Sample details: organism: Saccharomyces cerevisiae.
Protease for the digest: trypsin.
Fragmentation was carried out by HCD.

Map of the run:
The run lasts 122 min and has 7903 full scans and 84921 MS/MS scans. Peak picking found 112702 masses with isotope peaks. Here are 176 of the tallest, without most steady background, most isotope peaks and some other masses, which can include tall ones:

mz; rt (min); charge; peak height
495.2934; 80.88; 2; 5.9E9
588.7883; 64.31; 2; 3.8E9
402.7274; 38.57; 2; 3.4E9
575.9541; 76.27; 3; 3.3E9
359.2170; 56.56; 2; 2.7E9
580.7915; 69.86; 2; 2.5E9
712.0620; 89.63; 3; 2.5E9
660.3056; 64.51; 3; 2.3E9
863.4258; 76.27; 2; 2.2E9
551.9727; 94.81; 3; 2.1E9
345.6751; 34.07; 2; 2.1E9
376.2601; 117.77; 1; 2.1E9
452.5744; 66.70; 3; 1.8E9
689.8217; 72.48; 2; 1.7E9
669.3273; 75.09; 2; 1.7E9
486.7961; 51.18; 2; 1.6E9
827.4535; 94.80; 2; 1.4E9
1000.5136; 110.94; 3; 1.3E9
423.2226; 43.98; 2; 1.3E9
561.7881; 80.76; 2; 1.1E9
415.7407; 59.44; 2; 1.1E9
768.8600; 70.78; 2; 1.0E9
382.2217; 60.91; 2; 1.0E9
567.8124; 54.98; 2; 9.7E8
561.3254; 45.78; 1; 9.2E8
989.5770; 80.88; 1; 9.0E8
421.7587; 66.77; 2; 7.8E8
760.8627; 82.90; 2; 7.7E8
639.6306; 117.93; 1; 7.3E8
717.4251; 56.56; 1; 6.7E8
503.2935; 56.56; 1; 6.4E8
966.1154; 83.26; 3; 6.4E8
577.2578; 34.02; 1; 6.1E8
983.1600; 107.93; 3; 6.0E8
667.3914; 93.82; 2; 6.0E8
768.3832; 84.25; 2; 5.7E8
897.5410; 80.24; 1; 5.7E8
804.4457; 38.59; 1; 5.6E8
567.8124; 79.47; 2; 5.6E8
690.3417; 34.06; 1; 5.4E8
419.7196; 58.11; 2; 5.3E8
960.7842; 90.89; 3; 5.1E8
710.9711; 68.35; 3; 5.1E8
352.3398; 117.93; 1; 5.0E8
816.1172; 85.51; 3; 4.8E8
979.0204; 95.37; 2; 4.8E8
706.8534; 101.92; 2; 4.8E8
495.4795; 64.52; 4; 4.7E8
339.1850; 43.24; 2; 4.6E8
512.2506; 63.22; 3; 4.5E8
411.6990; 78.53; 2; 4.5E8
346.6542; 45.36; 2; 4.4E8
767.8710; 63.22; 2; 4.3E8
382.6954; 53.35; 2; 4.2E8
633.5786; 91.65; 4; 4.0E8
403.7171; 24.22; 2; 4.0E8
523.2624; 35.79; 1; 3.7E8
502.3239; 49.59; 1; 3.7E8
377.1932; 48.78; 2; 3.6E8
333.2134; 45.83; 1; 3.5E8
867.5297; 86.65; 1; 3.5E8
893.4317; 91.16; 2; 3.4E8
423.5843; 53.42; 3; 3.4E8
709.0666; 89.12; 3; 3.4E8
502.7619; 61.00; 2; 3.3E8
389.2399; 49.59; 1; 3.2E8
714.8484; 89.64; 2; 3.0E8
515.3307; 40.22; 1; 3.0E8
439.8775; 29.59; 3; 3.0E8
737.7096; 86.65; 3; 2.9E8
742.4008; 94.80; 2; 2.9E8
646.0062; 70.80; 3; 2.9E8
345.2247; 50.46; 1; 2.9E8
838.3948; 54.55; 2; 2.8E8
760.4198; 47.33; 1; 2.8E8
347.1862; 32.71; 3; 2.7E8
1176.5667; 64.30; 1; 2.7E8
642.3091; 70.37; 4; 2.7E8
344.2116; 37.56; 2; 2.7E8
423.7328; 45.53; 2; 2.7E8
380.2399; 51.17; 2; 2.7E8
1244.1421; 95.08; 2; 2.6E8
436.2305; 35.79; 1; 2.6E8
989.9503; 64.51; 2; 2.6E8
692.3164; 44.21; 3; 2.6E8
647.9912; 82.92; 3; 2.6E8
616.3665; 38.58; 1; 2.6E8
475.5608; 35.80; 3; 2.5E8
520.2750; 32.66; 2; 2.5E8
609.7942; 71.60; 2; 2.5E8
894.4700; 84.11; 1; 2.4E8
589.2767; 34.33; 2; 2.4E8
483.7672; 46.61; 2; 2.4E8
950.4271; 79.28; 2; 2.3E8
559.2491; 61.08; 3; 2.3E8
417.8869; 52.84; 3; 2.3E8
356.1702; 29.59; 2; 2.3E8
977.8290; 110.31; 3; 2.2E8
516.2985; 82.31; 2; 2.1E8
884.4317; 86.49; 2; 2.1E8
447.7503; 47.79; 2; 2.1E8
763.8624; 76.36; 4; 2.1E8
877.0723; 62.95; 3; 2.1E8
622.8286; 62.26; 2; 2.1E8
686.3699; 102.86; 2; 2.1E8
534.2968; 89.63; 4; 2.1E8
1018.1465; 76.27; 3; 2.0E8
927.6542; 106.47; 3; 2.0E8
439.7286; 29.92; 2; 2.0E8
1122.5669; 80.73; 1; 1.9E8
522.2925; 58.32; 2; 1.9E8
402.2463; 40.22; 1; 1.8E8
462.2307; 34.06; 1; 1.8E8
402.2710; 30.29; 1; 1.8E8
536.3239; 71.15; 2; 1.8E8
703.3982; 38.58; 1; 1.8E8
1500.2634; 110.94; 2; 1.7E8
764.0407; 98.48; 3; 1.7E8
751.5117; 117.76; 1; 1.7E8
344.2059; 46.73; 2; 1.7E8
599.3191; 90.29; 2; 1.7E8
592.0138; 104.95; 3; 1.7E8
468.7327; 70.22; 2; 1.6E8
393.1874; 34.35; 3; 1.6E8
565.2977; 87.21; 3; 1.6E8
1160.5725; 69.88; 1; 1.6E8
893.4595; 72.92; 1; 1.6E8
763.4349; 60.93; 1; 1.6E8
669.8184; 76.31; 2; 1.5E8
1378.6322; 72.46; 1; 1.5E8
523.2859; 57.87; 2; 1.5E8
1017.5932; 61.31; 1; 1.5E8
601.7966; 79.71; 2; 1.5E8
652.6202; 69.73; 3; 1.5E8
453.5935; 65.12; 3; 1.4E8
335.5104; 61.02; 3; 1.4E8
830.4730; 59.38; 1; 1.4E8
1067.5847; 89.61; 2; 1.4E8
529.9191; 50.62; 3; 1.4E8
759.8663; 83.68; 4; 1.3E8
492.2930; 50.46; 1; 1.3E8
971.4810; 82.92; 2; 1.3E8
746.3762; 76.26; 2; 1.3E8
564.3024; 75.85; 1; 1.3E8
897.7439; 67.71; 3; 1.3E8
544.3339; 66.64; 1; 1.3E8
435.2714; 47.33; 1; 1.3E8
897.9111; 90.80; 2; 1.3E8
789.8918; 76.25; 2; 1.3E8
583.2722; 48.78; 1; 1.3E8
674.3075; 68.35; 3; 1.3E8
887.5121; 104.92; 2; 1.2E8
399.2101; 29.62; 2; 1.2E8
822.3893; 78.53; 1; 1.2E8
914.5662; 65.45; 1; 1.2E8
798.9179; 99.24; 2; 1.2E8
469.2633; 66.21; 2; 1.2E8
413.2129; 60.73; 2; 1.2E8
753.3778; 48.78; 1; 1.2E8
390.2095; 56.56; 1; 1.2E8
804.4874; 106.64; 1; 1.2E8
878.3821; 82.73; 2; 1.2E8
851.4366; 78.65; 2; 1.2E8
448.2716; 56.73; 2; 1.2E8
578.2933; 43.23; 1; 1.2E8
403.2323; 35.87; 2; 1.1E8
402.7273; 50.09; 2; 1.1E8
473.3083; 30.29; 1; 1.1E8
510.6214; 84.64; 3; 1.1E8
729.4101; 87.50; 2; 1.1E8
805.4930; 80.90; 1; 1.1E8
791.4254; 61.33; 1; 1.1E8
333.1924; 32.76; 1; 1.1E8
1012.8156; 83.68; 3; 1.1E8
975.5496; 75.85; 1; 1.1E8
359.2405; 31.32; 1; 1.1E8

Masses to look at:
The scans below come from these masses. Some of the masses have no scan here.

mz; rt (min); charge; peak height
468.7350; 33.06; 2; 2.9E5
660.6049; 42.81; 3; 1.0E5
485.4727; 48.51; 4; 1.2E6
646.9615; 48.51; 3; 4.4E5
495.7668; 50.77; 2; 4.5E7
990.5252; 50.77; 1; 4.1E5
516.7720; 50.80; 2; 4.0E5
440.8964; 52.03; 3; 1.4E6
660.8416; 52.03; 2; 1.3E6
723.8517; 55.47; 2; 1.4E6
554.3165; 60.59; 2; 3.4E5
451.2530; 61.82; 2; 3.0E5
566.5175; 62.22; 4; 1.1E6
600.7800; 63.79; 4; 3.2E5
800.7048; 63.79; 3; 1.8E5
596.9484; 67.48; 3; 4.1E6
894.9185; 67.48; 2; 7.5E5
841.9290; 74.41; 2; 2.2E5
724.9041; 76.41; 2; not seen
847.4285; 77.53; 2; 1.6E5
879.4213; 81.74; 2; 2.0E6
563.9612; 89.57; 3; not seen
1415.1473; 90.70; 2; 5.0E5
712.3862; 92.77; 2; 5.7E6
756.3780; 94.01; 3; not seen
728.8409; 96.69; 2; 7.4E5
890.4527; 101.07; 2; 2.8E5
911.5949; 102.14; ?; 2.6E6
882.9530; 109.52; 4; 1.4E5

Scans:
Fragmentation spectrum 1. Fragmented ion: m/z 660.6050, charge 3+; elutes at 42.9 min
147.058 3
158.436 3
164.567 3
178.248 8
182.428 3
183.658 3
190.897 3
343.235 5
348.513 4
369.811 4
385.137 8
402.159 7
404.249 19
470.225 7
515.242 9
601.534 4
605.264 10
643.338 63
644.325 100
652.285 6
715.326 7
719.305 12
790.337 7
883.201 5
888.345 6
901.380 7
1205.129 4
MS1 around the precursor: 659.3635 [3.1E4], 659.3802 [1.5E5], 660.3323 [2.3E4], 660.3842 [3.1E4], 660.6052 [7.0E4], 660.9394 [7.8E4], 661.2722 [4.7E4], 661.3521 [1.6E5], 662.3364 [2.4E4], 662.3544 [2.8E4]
Marked peaks:
  719.305 y7
  605.264 y6
  790.337 y8
  901.380 b9
  715.326 b7
  888.345 y9-NH3
Best hit: KVDADADADC[+71.0371]DANGDSNGR, 0.90

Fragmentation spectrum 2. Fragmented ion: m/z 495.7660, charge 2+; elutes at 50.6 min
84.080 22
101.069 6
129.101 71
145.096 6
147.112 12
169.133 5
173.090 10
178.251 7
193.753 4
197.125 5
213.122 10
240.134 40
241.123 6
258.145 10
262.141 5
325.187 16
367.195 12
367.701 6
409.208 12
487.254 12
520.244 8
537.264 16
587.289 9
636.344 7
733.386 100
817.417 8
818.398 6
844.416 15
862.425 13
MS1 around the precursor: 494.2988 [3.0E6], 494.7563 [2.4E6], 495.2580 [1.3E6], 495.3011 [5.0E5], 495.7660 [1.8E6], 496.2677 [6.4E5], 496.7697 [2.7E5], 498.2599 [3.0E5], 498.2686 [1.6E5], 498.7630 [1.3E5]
Marked peaks:
  733.386 y6
  129.101 y1-H2O
  240.134 b2-H2O
  84.080 imm. K-NH3
  325.187 int(PVQ)
  537.264 y4
  844.416 b7
  862.425 y7
  147.112 y1
  409.208 y3
  367.195 y6^2+
  487.254 prec-NH3^2+
  258.145 b2
  520.244 y4-NH3
  636.344 y5
  241.123 b2-NH3
  101.069 imm. Q
  262.141 y2
Best hit: KEPVQFDK, 0.99

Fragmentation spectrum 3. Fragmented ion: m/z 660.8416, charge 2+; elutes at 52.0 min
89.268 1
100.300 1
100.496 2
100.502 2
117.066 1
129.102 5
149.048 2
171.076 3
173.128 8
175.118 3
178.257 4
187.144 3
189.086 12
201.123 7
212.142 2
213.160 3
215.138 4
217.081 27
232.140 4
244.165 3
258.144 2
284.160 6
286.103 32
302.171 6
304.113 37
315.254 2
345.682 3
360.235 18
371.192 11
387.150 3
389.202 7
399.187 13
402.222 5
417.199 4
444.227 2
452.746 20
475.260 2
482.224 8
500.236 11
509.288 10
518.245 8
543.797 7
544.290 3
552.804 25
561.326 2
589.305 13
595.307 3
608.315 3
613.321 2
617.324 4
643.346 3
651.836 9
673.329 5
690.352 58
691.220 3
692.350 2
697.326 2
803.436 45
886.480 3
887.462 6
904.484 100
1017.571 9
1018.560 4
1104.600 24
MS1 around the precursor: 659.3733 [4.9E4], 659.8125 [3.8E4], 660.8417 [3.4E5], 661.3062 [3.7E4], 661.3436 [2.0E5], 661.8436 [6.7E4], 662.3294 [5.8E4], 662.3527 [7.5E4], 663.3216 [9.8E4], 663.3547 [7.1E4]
Marked peaks:
  904.484 y8
  690.352 y6
  803.436 y7
  304.113 b3
  286.103 b3-H2O
  217.081 b2
  552.804 y10^2+
  1104.600 y10
  452.746 y8^2+
  360.235 y3
  589.305 y5
  399.187 b4-H2O
  189.086 a2
  500.236 b5-H2O
  509.288 y9^2+
  1017.571 y9
  651.836 prec-H2O^2+
  173.128 int(SI-CO)
  518.245 b5
  201.123 int(SI)
  389.202 a4
  543.797 y10-H2O^2+
  284.160 int(SIT-H2O)
  887.462 y8-NH3
  302.171 int(SIT)
  673.329 y6-NH3
  402.222 y7^2+
  232.140 y2
  215.138 int(IT)
  617.324 y11^2+
  417.199 b4
  175.118 y1
  345.682 y6^2+
  187.144 int(IT-CO)
  544.290 y10-NH3^2+
  608.315 y11-H2O^2+
  886.480 y8-H2O
  613.321 b6-H2O
  475.260 y4
Best hit: SESITITNDKGR, 0.99

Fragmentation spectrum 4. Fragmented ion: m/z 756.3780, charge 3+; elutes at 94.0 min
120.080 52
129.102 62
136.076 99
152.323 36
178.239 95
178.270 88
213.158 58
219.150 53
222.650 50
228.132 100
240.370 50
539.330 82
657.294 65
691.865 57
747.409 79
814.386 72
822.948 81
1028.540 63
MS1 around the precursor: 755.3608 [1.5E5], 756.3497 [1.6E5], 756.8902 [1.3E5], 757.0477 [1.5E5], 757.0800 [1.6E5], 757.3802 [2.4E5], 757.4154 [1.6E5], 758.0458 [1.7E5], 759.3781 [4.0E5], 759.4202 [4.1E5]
Marked peaks:
  228.132 b2
  136.076 imm. Y
  814.386 y7
  120.080 imm. F
Best hit: LNLNIEGFHNTTVSAFGYNR, 0.60

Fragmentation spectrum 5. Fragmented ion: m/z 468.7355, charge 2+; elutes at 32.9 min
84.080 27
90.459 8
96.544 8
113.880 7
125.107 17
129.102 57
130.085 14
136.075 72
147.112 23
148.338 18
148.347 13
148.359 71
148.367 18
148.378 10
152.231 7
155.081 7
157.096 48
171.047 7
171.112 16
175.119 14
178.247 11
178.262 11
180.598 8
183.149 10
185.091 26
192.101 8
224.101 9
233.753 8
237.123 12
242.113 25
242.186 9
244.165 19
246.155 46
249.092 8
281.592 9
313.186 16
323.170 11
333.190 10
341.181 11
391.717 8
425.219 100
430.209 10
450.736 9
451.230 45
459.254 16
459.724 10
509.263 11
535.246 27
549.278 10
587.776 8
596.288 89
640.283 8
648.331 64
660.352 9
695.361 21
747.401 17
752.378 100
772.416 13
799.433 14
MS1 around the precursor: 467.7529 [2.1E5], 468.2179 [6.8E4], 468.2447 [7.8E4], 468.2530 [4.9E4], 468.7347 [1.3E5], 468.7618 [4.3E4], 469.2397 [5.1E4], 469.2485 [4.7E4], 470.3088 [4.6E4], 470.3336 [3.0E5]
Marked peaks:
  425.219 y9^2+
  752.378 y8
  596.288 y6
  129.102 y1-H2O
  157.096 a2
  84.080 imm. K-NH3
  185.091 b2
  242.113 b3
  147.112 y1
  695.361 y7
  313.186 a4
  130.085 y1-NH3
  341.181 b4
  509.263 y5
  323.170 b4-H2O
  459.724 prec-H2O^2+
  224.101 b3-H2O
Best hit: SPGVSSSSTK, 0.99

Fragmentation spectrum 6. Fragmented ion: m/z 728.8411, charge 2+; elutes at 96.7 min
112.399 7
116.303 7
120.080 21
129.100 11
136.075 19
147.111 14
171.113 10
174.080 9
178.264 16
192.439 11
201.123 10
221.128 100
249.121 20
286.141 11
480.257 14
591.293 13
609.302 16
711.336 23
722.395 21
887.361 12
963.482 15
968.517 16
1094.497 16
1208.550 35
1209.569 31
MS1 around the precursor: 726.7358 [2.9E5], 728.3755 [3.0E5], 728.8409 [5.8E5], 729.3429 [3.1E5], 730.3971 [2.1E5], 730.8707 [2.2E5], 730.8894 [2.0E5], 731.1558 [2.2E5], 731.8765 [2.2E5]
Marked peaks:
  221.128 a2
  1208.550 y9
  120.080 imm. F
  722.395 y5
  249.121 b2
  1094.497 y8
  609.302 y4
  480.257 y3
  147.111 y1
  591.293 y4-H2O
  129.100 y1-H2O
Best hit: TFNDEQIEWFK, 0.99

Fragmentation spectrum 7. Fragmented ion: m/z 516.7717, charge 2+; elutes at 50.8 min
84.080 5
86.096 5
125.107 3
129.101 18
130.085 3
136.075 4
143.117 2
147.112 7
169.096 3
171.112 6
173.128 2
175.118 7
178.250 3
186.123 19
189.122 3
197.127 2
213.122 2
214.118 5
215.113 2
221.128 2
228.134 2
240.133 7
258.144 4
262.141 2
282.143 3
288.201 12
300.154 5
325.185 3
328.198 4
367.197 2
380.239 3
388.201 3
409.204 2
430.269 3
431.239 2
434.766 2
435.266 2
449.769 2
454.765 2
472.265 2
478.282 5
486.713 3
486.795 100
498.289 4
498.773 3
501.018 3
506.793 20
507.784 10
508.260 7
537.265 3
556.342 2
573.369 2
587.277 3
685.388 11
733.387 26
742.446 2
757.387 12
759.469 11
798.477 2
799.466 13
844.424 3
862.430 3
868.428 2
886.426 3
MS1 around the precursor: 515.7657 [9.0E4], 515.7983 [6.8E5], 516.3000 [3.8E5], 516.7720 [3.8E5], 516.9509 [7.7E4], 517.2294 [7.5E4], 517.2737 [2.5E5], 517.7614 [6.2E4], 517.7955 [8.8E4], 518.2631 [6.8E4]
Compared with scan 2, this peptide measures about 42.01 Da heavier. Shared peaks include scan 2's y1, y2, y3, y4, y6, y6^2+ and y7. Moved by the same mass: that scan's b2 to 300.154, b7 to 886.426.
Marked peaks:
  733.387 y6
  129.101 y1-H2O
  147.112 y1
  508.260 prec-NH3^2+
  171.112 b1
  300.154 b2
  84.080 imm. K-NH3
  282.143 b2-H2O
  325.185 int(PVQ)
  130.085 y1-NH3
  886.426 b7
  862.430 y7
  844.424 y7-H2O
  537.265 y4
  587.277 int(PVQFD)
  367.197 y6^2+
  143.117 a1
  409.204 y3
  262.141 y2
  868.428 b7-H2O
Best hit: (ac)-KEPVQFDK, 0.60 or K(ac)EPVQFDK, 0.30

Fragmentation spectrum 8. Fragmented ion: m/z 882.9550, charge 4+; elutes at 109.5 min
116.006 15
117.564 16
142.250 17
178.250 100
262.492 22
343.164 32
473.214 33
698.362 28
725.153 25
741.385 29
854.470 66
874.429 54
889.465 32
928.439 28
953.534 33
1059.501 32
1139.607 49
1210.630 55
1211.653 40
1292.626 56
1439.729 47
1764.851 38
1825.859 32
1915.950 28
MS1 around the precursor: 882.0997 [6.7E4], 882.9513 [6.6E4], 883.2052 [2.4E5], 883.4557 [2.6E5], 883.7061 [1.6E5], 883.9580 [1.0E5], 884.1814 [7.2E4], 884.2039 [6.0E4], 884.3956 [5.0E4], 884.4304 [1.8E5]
Marked peaks:
  854.470 b7
  1292.626 y11
  1210.630 b11
  874.429 y15-NH3^2+
  1139.607 b10
  1764.851 y15
  953.534 b8
  473.214 int(PFNN)
  741.385 b6
Best hit: IRDIENLVADAVEVNIPFNNPITGFC[+71.0371]AFTHK, 0.60

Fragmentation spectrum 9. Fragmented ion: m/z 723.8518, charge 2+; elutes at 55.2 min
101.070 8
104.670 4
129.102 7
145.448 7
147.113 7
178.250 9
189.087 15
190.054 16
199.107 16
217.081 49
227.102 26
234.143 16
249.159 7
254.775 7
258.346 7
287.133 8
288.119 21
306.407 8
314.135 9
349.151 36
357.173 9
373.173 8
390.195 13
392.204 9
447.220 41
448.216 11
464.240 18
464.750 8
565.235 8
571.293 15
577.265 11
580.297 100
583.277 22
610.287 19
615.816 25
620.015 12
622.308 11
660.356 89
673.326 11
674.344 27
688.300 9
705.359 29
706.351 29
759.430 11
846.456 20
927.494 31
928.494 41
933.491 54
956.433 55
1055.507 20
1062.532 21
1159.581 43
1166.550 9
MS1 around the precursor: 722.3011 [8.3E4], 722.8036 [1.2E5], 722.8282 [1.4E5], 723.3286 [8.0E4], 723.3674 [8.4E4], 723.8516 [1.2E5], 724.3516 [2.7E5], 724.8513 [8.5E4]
Marked peaks:
  580.297 y11^2+
  660.356 y6
  933.491 y9
  217.081 b2
  1159.581 y11
  227.102 int(PE)
  615.816 y12^2+
  1062.532 y10
  288.119 b3
  846.456 y8
  464.240 y4
  234.143 y2
  199.107 int(PE-CO)
  189.087 a2
  571.293 y11-H2O^2+
  759.430 y7
  314.135 int(PES)
  147.113 y1
  129.102 y1-H2O
Best hit: SEAPESSVPVTESK, 0.99

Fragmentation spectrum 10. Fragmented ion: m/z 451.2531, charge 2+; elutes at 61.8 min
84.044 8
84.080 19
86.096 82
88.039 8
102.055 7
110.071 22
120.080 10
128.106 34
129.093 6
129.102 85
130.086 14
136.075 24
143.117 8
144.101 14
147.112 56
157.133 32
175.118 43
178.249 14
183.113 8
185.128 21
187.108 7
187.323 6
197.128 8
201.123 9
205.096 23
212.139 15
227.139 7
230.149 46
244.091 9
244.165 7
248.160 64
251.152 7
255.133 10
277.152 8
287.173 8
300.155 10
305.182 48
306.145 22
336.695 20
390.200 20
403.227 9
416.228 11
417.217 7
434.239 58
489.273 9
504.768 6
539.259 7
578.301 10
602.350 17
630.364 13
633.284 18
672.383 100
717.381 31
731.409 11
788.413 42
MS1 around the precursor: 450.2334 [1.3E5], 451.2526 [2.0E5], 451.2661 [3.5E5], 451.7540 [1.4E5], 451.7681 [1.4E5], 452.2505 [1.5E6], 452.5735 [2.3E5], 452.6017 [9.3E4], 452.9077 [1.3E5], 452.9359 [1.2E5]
Marked peaks:
  129.102 y1-H2O
  86.096 imm. L/I
  147.112 y1
  788.413 y7
  157.133 a2
  717.381 y6
  185.128 b2
  390.200 y3
  84.080 imm. K-NH3
  602.350 y5
  130.086 y1-NH3
  300.155 b3
  489.273 y4
  84.044 imm. E-H2O
  88.039 imm. D
  102.055 imm. E
Best hit: IADLVNEK, 0.99

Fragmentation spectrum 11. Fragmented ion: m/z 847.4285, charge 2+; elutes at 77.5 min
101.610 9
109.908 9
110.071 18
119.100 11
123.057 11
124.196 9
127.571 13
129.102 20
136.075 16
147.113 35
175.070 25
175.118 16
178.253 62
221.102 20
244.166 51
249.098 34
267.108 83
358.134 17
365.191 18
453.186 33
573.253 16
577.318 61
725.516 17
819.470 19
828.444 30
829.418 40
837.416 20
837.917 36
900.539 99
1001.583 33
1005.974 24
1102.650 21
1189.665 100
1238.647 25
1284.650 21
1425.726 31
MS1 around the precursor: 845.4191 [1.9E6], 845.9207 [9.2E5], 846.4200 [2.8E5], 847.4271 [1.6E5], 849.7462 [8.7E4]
Marked peaks:
  1189.665 y11
  900.539 y8
  577.318 y5
  147.113 y1
  1001.583 y9
  175.070 b2
  129.102 y1-H2O
  358.134 b4-H2O
Best hit: SSNSESTTPIISIETK, 0.90

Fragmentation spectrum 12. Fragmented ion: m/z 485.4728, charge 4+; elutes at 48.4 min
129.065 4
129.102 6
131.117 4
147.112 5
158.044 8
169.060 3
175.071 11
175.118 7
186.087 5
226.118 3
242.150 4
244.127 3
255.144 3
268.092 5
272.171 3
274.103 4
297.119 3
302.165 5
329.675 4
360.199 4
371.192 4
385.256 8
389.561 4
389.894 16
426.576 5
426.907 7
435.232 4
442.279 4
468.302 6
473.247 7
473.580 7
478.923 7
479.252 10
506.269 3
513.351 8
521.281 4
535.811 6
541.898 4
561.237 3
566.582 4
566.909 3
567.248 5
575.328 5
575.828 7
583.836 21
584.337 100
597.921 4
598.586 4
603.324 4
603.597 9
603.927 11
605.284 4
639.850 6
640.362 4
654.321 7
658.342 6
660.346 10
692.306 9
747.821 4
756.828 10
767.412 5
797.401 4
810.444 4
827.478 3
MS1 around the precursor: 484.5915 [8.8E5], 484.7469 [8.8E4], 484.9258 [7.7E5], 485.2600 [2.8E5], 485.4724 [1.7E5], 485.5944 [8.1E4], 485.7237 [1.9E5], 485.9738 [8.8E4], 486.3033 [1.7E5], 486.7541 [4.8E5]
Marked peaks:
  660.346 y6
  756.828 y12^2+
  692.306 y11^2+
  175.118 y1
  302.165 y5^2+
  603.324 y5
  747.821 y12-H2O^2+
  797.401 y7
  242.150 b2
  566.582 y14^3+
  435.232 y3
  605.284 y10^2+
  506.269 y4
  272.171 y2
  255.144 y2-NH3
Best hit: LQGQEC[+71.0371]C[+71.0371]HTHGPAYPR, 0.90

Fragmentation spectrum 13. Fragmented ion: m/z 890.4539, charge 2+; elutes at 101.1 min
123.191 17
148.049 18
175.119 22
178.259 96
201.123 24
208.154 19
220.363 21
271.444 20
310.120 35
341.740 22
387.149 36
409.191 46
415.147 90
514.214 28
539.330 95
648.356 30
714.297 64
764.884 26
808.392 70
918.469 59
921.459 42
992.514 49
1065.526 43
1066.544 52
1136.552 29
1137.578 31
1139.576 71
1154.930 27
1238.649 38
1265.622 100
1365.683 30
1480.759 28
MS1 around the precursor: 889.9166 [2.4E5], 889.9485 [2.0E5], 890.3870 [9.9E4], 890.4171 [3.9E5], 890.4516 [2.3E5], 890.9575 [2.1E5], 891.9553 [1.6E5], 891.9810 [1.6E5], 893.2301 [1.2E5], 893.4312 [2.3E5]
Marked peaks:
  1139.576 y10
  808.392 y7
  992.514 y9
  1238.649 y11
  1480.759 y14
  175.119 y1
Best hit: AVEAGNVFAIGDVTNFR, 0.90

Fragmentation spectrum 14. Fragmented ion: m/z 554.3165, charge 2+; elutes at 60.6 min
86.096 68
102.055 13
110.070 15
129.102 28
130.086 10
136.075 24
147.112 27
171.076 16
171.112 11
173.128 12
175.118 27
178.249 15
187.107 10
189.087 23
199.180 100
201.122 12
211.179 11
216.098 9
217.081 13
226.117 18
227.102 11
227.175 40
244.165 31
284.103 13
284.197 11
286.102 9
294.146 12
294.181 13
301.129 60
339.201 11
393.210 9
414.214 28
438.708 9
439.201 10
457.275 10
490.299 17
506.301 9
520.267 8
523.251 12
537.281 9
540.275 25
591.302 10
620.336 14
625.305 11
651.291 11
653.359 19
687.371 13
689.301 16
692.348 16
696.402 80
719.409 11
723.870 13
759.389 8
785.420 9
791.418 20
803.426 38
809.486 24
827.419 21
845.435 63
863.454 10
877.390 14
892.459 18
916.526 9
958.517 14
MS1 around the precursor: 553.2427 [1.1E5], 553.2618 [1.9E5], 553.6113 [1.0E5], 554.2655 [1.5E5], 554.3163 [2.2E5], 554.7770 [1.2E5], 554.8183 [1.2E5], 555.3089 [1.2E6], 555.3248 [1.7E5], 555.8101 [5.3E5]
Marked peaks: none made
Best hit: unknown

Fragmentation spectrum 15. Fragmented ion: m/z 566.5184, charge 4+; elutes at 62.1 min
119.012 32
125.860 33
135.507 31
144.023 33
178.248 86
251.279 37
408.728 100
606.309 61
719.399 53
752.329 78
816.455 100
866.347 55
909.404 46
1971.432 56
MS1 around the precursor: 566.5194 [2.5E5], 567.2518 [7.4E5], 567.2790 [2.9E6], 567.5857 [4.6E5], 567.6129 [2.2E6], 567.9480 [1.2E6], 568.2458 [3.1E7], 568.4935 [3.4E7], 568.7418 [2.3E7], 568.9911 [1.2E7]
Marked peaks:
  606.309 y4
  719.399 y5
  909.404 b7
Best hit: YQNLNEFDRSM[+15.9949]QLC[+71.0371]EKR isolated at M+2, 0.25

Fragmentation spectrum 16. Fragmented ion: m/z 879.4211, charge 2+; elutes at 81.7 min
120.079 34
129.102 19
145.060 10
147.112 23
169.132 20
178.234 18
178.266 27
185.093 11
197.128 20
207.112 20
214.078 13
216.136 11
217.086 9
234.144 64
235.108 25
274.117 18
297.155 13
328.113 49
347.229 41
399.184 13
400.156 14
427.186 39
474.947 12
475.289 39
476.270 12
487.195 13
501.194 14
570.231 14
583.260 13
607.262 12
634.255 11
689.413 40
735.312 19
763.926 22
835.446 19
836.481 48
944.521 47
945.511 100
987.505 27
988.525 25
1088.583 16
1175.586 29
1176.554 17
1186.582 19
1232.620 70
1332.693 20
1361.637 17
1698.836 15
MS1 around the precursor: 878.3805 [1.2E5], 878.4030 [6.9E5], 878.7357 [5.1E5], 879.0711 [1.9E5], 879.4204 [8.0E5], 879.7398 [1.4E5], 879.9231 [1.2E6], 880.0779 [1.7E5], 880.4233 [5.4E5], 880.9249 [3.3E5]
Marked peaks: none made
Best hit: unknown

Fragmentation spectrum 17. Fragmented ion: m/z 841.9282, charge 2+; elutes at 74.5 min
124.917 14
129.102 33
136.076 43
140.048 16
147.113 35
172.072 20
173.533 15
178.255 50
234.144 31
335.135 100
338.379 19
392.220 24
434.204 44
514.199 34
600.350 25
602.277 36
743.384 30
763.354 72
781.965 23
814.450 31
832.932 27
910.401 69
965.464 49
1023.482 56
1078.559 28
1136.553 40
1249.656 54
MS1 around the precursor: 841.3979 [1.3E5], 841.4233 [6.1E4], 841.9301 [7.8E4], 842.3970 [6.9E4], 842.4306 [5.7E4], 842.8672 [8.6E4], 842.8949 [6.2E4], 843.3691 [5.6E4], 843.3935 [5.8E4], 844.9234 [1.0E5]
Marked peaks:
  335.135 b3
  910.401 y8
  1023.482 y9
  1249.656 y11
  434.204 b4
  136.076 imm. Y
  602.277 y5
  147.113 y1
  129.102 y1-H2O
  832.932 prec-H2O^2+
  172.072 b2
Best hit: GNYVIIIGHNPDENK, 0.99

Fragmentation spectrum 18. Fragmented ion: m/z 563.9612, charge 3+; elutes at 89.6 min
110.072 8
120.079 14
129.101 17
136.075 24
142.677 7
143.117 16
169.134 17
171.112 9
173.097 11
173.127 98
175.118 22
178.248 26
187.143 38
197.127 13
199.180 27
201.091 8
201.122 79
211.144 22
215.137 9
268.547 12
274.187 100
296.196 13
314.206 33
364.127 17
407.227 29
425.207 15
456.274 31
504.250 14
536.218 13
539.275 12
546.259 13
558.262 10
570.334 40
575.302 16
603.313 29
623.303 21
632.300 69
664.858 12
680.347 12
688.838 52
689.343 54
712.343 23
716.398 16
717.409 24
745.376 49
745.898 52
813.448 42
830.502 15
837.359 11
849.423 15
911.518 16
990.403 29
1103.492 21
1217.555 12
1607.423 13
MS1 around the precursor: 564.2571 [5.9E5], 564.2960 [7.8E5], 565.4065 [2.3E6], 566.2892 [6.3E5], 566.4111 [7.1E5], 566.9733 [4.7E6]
Marked peaks:
  274.187 y2
  173.127 a2
  201.122 b2
  632.300 y10^2+
  689.343 y11^2+ 13C
  688.838 y11^2+
  745.376 y12^2+
  314.206 b3
  712.343 y5
  175.118 y1
  623.303 y10-H2O^2+
  143.117 int(IG-CO)
  575.302 y4
  425.207 y6^2+
  849.423 y6
  296.196 b3-H2O
  539.275 y8^2+
  558.262 y4-NH3
  171.112 int(IG)
  110.072 imm. H
Best hit: SLLIGELDHHWDVR, 0.99

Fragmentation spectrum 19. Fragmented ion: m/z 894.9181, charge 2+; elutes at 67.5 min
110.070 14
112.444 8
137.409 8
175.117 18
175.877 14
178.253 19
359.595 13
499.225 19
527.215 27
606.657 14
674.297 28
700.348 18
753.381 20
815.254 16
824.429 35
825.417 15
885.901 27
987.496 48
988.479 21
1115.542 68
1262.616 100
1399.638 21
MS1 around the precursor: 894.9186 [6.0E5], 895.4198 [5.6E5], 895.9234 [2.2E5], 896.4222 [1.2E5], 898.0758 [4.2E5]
Marked peaks:
  1262.616 y11
  1115.542 y10
  987.496 y9
  824.429 y8
  674.297 b6
  527.215 b5
  885.901 prec-H2O^2+
  753.381 y7
  499.225 a5
  175.117 y1
  700.348 y12^2+
  110.070 imm. H
Best hit: SSNTHFQYASTAYGVR, 0.90

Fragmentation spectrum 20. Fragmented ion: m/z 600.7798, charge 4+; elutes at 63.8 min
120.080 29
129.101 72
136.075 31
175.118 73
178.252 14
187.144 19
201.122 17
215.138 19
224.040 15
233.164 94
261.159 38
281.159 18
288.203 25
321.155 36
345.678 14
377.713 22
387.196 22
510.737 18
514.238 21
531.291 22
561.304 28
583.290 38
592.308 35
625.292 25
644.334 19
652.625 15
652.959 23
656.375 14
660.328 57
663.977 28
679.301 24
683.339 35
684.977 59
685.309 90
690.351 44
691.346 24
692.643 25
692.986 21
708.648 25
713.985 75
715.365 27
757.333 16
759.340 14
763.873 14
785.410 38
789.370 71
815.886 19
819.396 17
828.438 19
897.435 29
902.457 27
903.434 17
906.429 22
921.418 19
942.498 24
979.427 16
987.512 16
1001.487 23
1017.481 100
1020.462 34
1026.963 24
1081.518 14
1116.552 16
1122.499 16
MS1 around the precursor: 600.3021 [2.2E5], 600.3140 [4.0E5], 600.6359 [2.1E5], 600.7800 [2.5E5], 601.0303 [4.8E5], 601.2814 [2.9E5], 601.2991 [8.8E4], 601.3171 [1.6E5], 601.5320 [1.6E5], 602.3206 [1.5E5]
Marked peaks:
  233.164 a2
  685.309 y18^3+ 13C
  713.985 y19^3+
  175.118 y1
  684.977 y18^3+
  690.351 y6
  261.159 b2
  1020.462 y9
  120.080 imm. F
  561.304 y5
  1026.963 y18^2+
  652.959 y17^3+ 13C
  906.429 y8
  387.196 int(GSNK)
  281.159 y5^2+
  510.737 y9^2+
  819.396 y7
  652.625 y17^3+
  345.678 y6^2+
Best hit: IFSPDSEKDM(ox)LTNSEEGSNKR, 0.90

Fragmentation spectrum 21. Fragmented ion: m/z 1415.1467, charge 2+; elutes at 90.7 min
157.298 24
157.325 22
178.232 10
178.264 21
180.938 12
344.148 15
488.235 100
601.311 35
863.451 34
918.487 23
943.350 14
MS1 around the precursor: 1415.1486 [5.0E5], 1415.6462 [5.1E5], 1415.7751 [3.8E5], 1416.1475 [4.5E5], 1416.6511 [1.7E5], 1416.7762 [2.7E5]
Marked peaks:
  488.235 y4
  601.311 y5
  863.451 y7
  344.148 int(DDL)
Best hit: DKEFSDDLDDDDSKDIIYVLPEDK, 0.60

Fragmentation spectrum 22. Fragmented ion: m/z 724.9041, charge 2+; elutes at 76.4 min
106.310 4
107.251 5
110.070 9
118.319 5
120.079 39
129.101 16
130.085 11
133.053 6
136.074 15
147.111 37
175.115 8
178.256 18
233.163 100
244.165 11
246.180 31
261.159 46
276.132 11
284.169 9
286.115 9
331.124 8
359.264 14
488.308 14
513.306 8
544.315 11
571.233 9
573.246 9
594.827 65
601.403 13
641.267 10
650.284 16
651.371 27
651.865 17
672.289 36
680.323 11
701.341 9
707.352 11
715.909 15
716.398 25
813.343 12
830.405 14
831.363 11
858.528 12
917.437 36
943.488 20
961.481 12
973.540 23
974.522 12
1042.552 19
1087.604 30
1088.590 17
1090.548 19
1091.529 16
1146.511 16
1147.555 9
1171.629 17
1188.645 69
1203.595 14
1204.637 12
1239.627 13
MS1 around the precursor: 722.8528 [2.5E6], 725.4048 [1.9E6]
Marked peaks:
  233.163 a2
  1188.645 y10
  594.827 y10^2+
  261.159 b2
  120.079 imm. F
  147.111 y1
  246.180 y2
  1087.604 y9
  651.371 y11^2+
  716.398 prec-NH3^2+
  973.540 y8
  943.488 b8-H2O
  1090.548 b9
  1171.629 y10-NH3
  129.101 y1-H2O
  715.909 prec-H2O^2+
  359.264 y3
  830.405 b7-H2O
  488.308 y4
  601.403 y5
  858.528 y7
  961.481 b8
  130.085 y1-NH3
  331.124 int(TND)
Best hit: FLTNDEKLEIVK, 0.99

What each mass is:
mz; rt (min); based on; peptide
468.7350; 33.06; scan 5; SPGVSSSSTK
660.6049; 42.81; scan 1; KVDADADADC[+71.0371]DANGDSNGR
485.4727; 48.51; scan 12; LQGQEC[+71.0371]C[+71.0371]HTHGPAYPR
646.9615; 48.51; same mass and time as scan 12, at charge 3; LQGQEC[+71.0371]C[+71.0371]HTHGPAYPR
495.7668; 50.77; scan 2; KEPVQFDK
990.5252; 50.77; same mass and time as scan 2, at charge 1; KEPVQFDK
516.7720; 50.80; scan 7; (ac)-KEPVQFDK (site uncertain)
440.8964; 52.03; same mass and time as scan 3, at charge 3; SESITITNDKGR
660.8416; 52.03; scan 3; SESITITNDKGR
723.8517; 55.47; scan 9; SEAPESSVPVTESK
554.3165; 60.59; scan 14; unassigned
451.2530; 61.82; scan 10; IADLVNEK
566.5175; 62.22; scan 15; YQNLNEFDRSM[+15.9949]QLC[+71.0371]EKR isolated at M+2 (only a guess)
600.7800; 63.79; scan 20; IFSPDSEKDM(ox)LTNSEEGSNKR
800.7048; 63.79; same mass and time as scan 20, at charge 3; IFSPDSEKDM(ox)LTNSEEGSNKR
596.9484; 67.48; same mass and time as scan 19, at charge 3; SSNTHFQYASTAYGVR
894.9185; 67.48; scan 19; SSNTHFQYASTAYGVR
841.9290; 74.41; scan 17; GNYVIIIGHNPDENK
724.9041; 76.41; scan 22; FLTNDEKLEIVK
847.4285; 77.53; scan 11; SSNSESTTPIISIETK
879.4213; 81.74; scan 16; unassigned
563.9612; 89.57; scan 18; SLLIGELDHHWDVR
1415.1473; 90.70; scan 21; DKEFSDDLDDDDSKDIIYVLPEDK (uncertain)
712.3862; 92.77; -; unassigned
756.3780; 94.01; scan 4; LNLNIEGFHNTTVSAFGYNR (uncertain)
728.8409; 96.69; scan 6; TFNDEQIEWFK
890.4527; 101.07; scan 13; AVEAGNVFAIGDVTNFR
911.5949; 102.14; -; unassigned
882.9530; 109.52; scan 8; IRDIENLVADAVEVNIPFNNPITGFC[+71.0371]AFTHK (uncertain)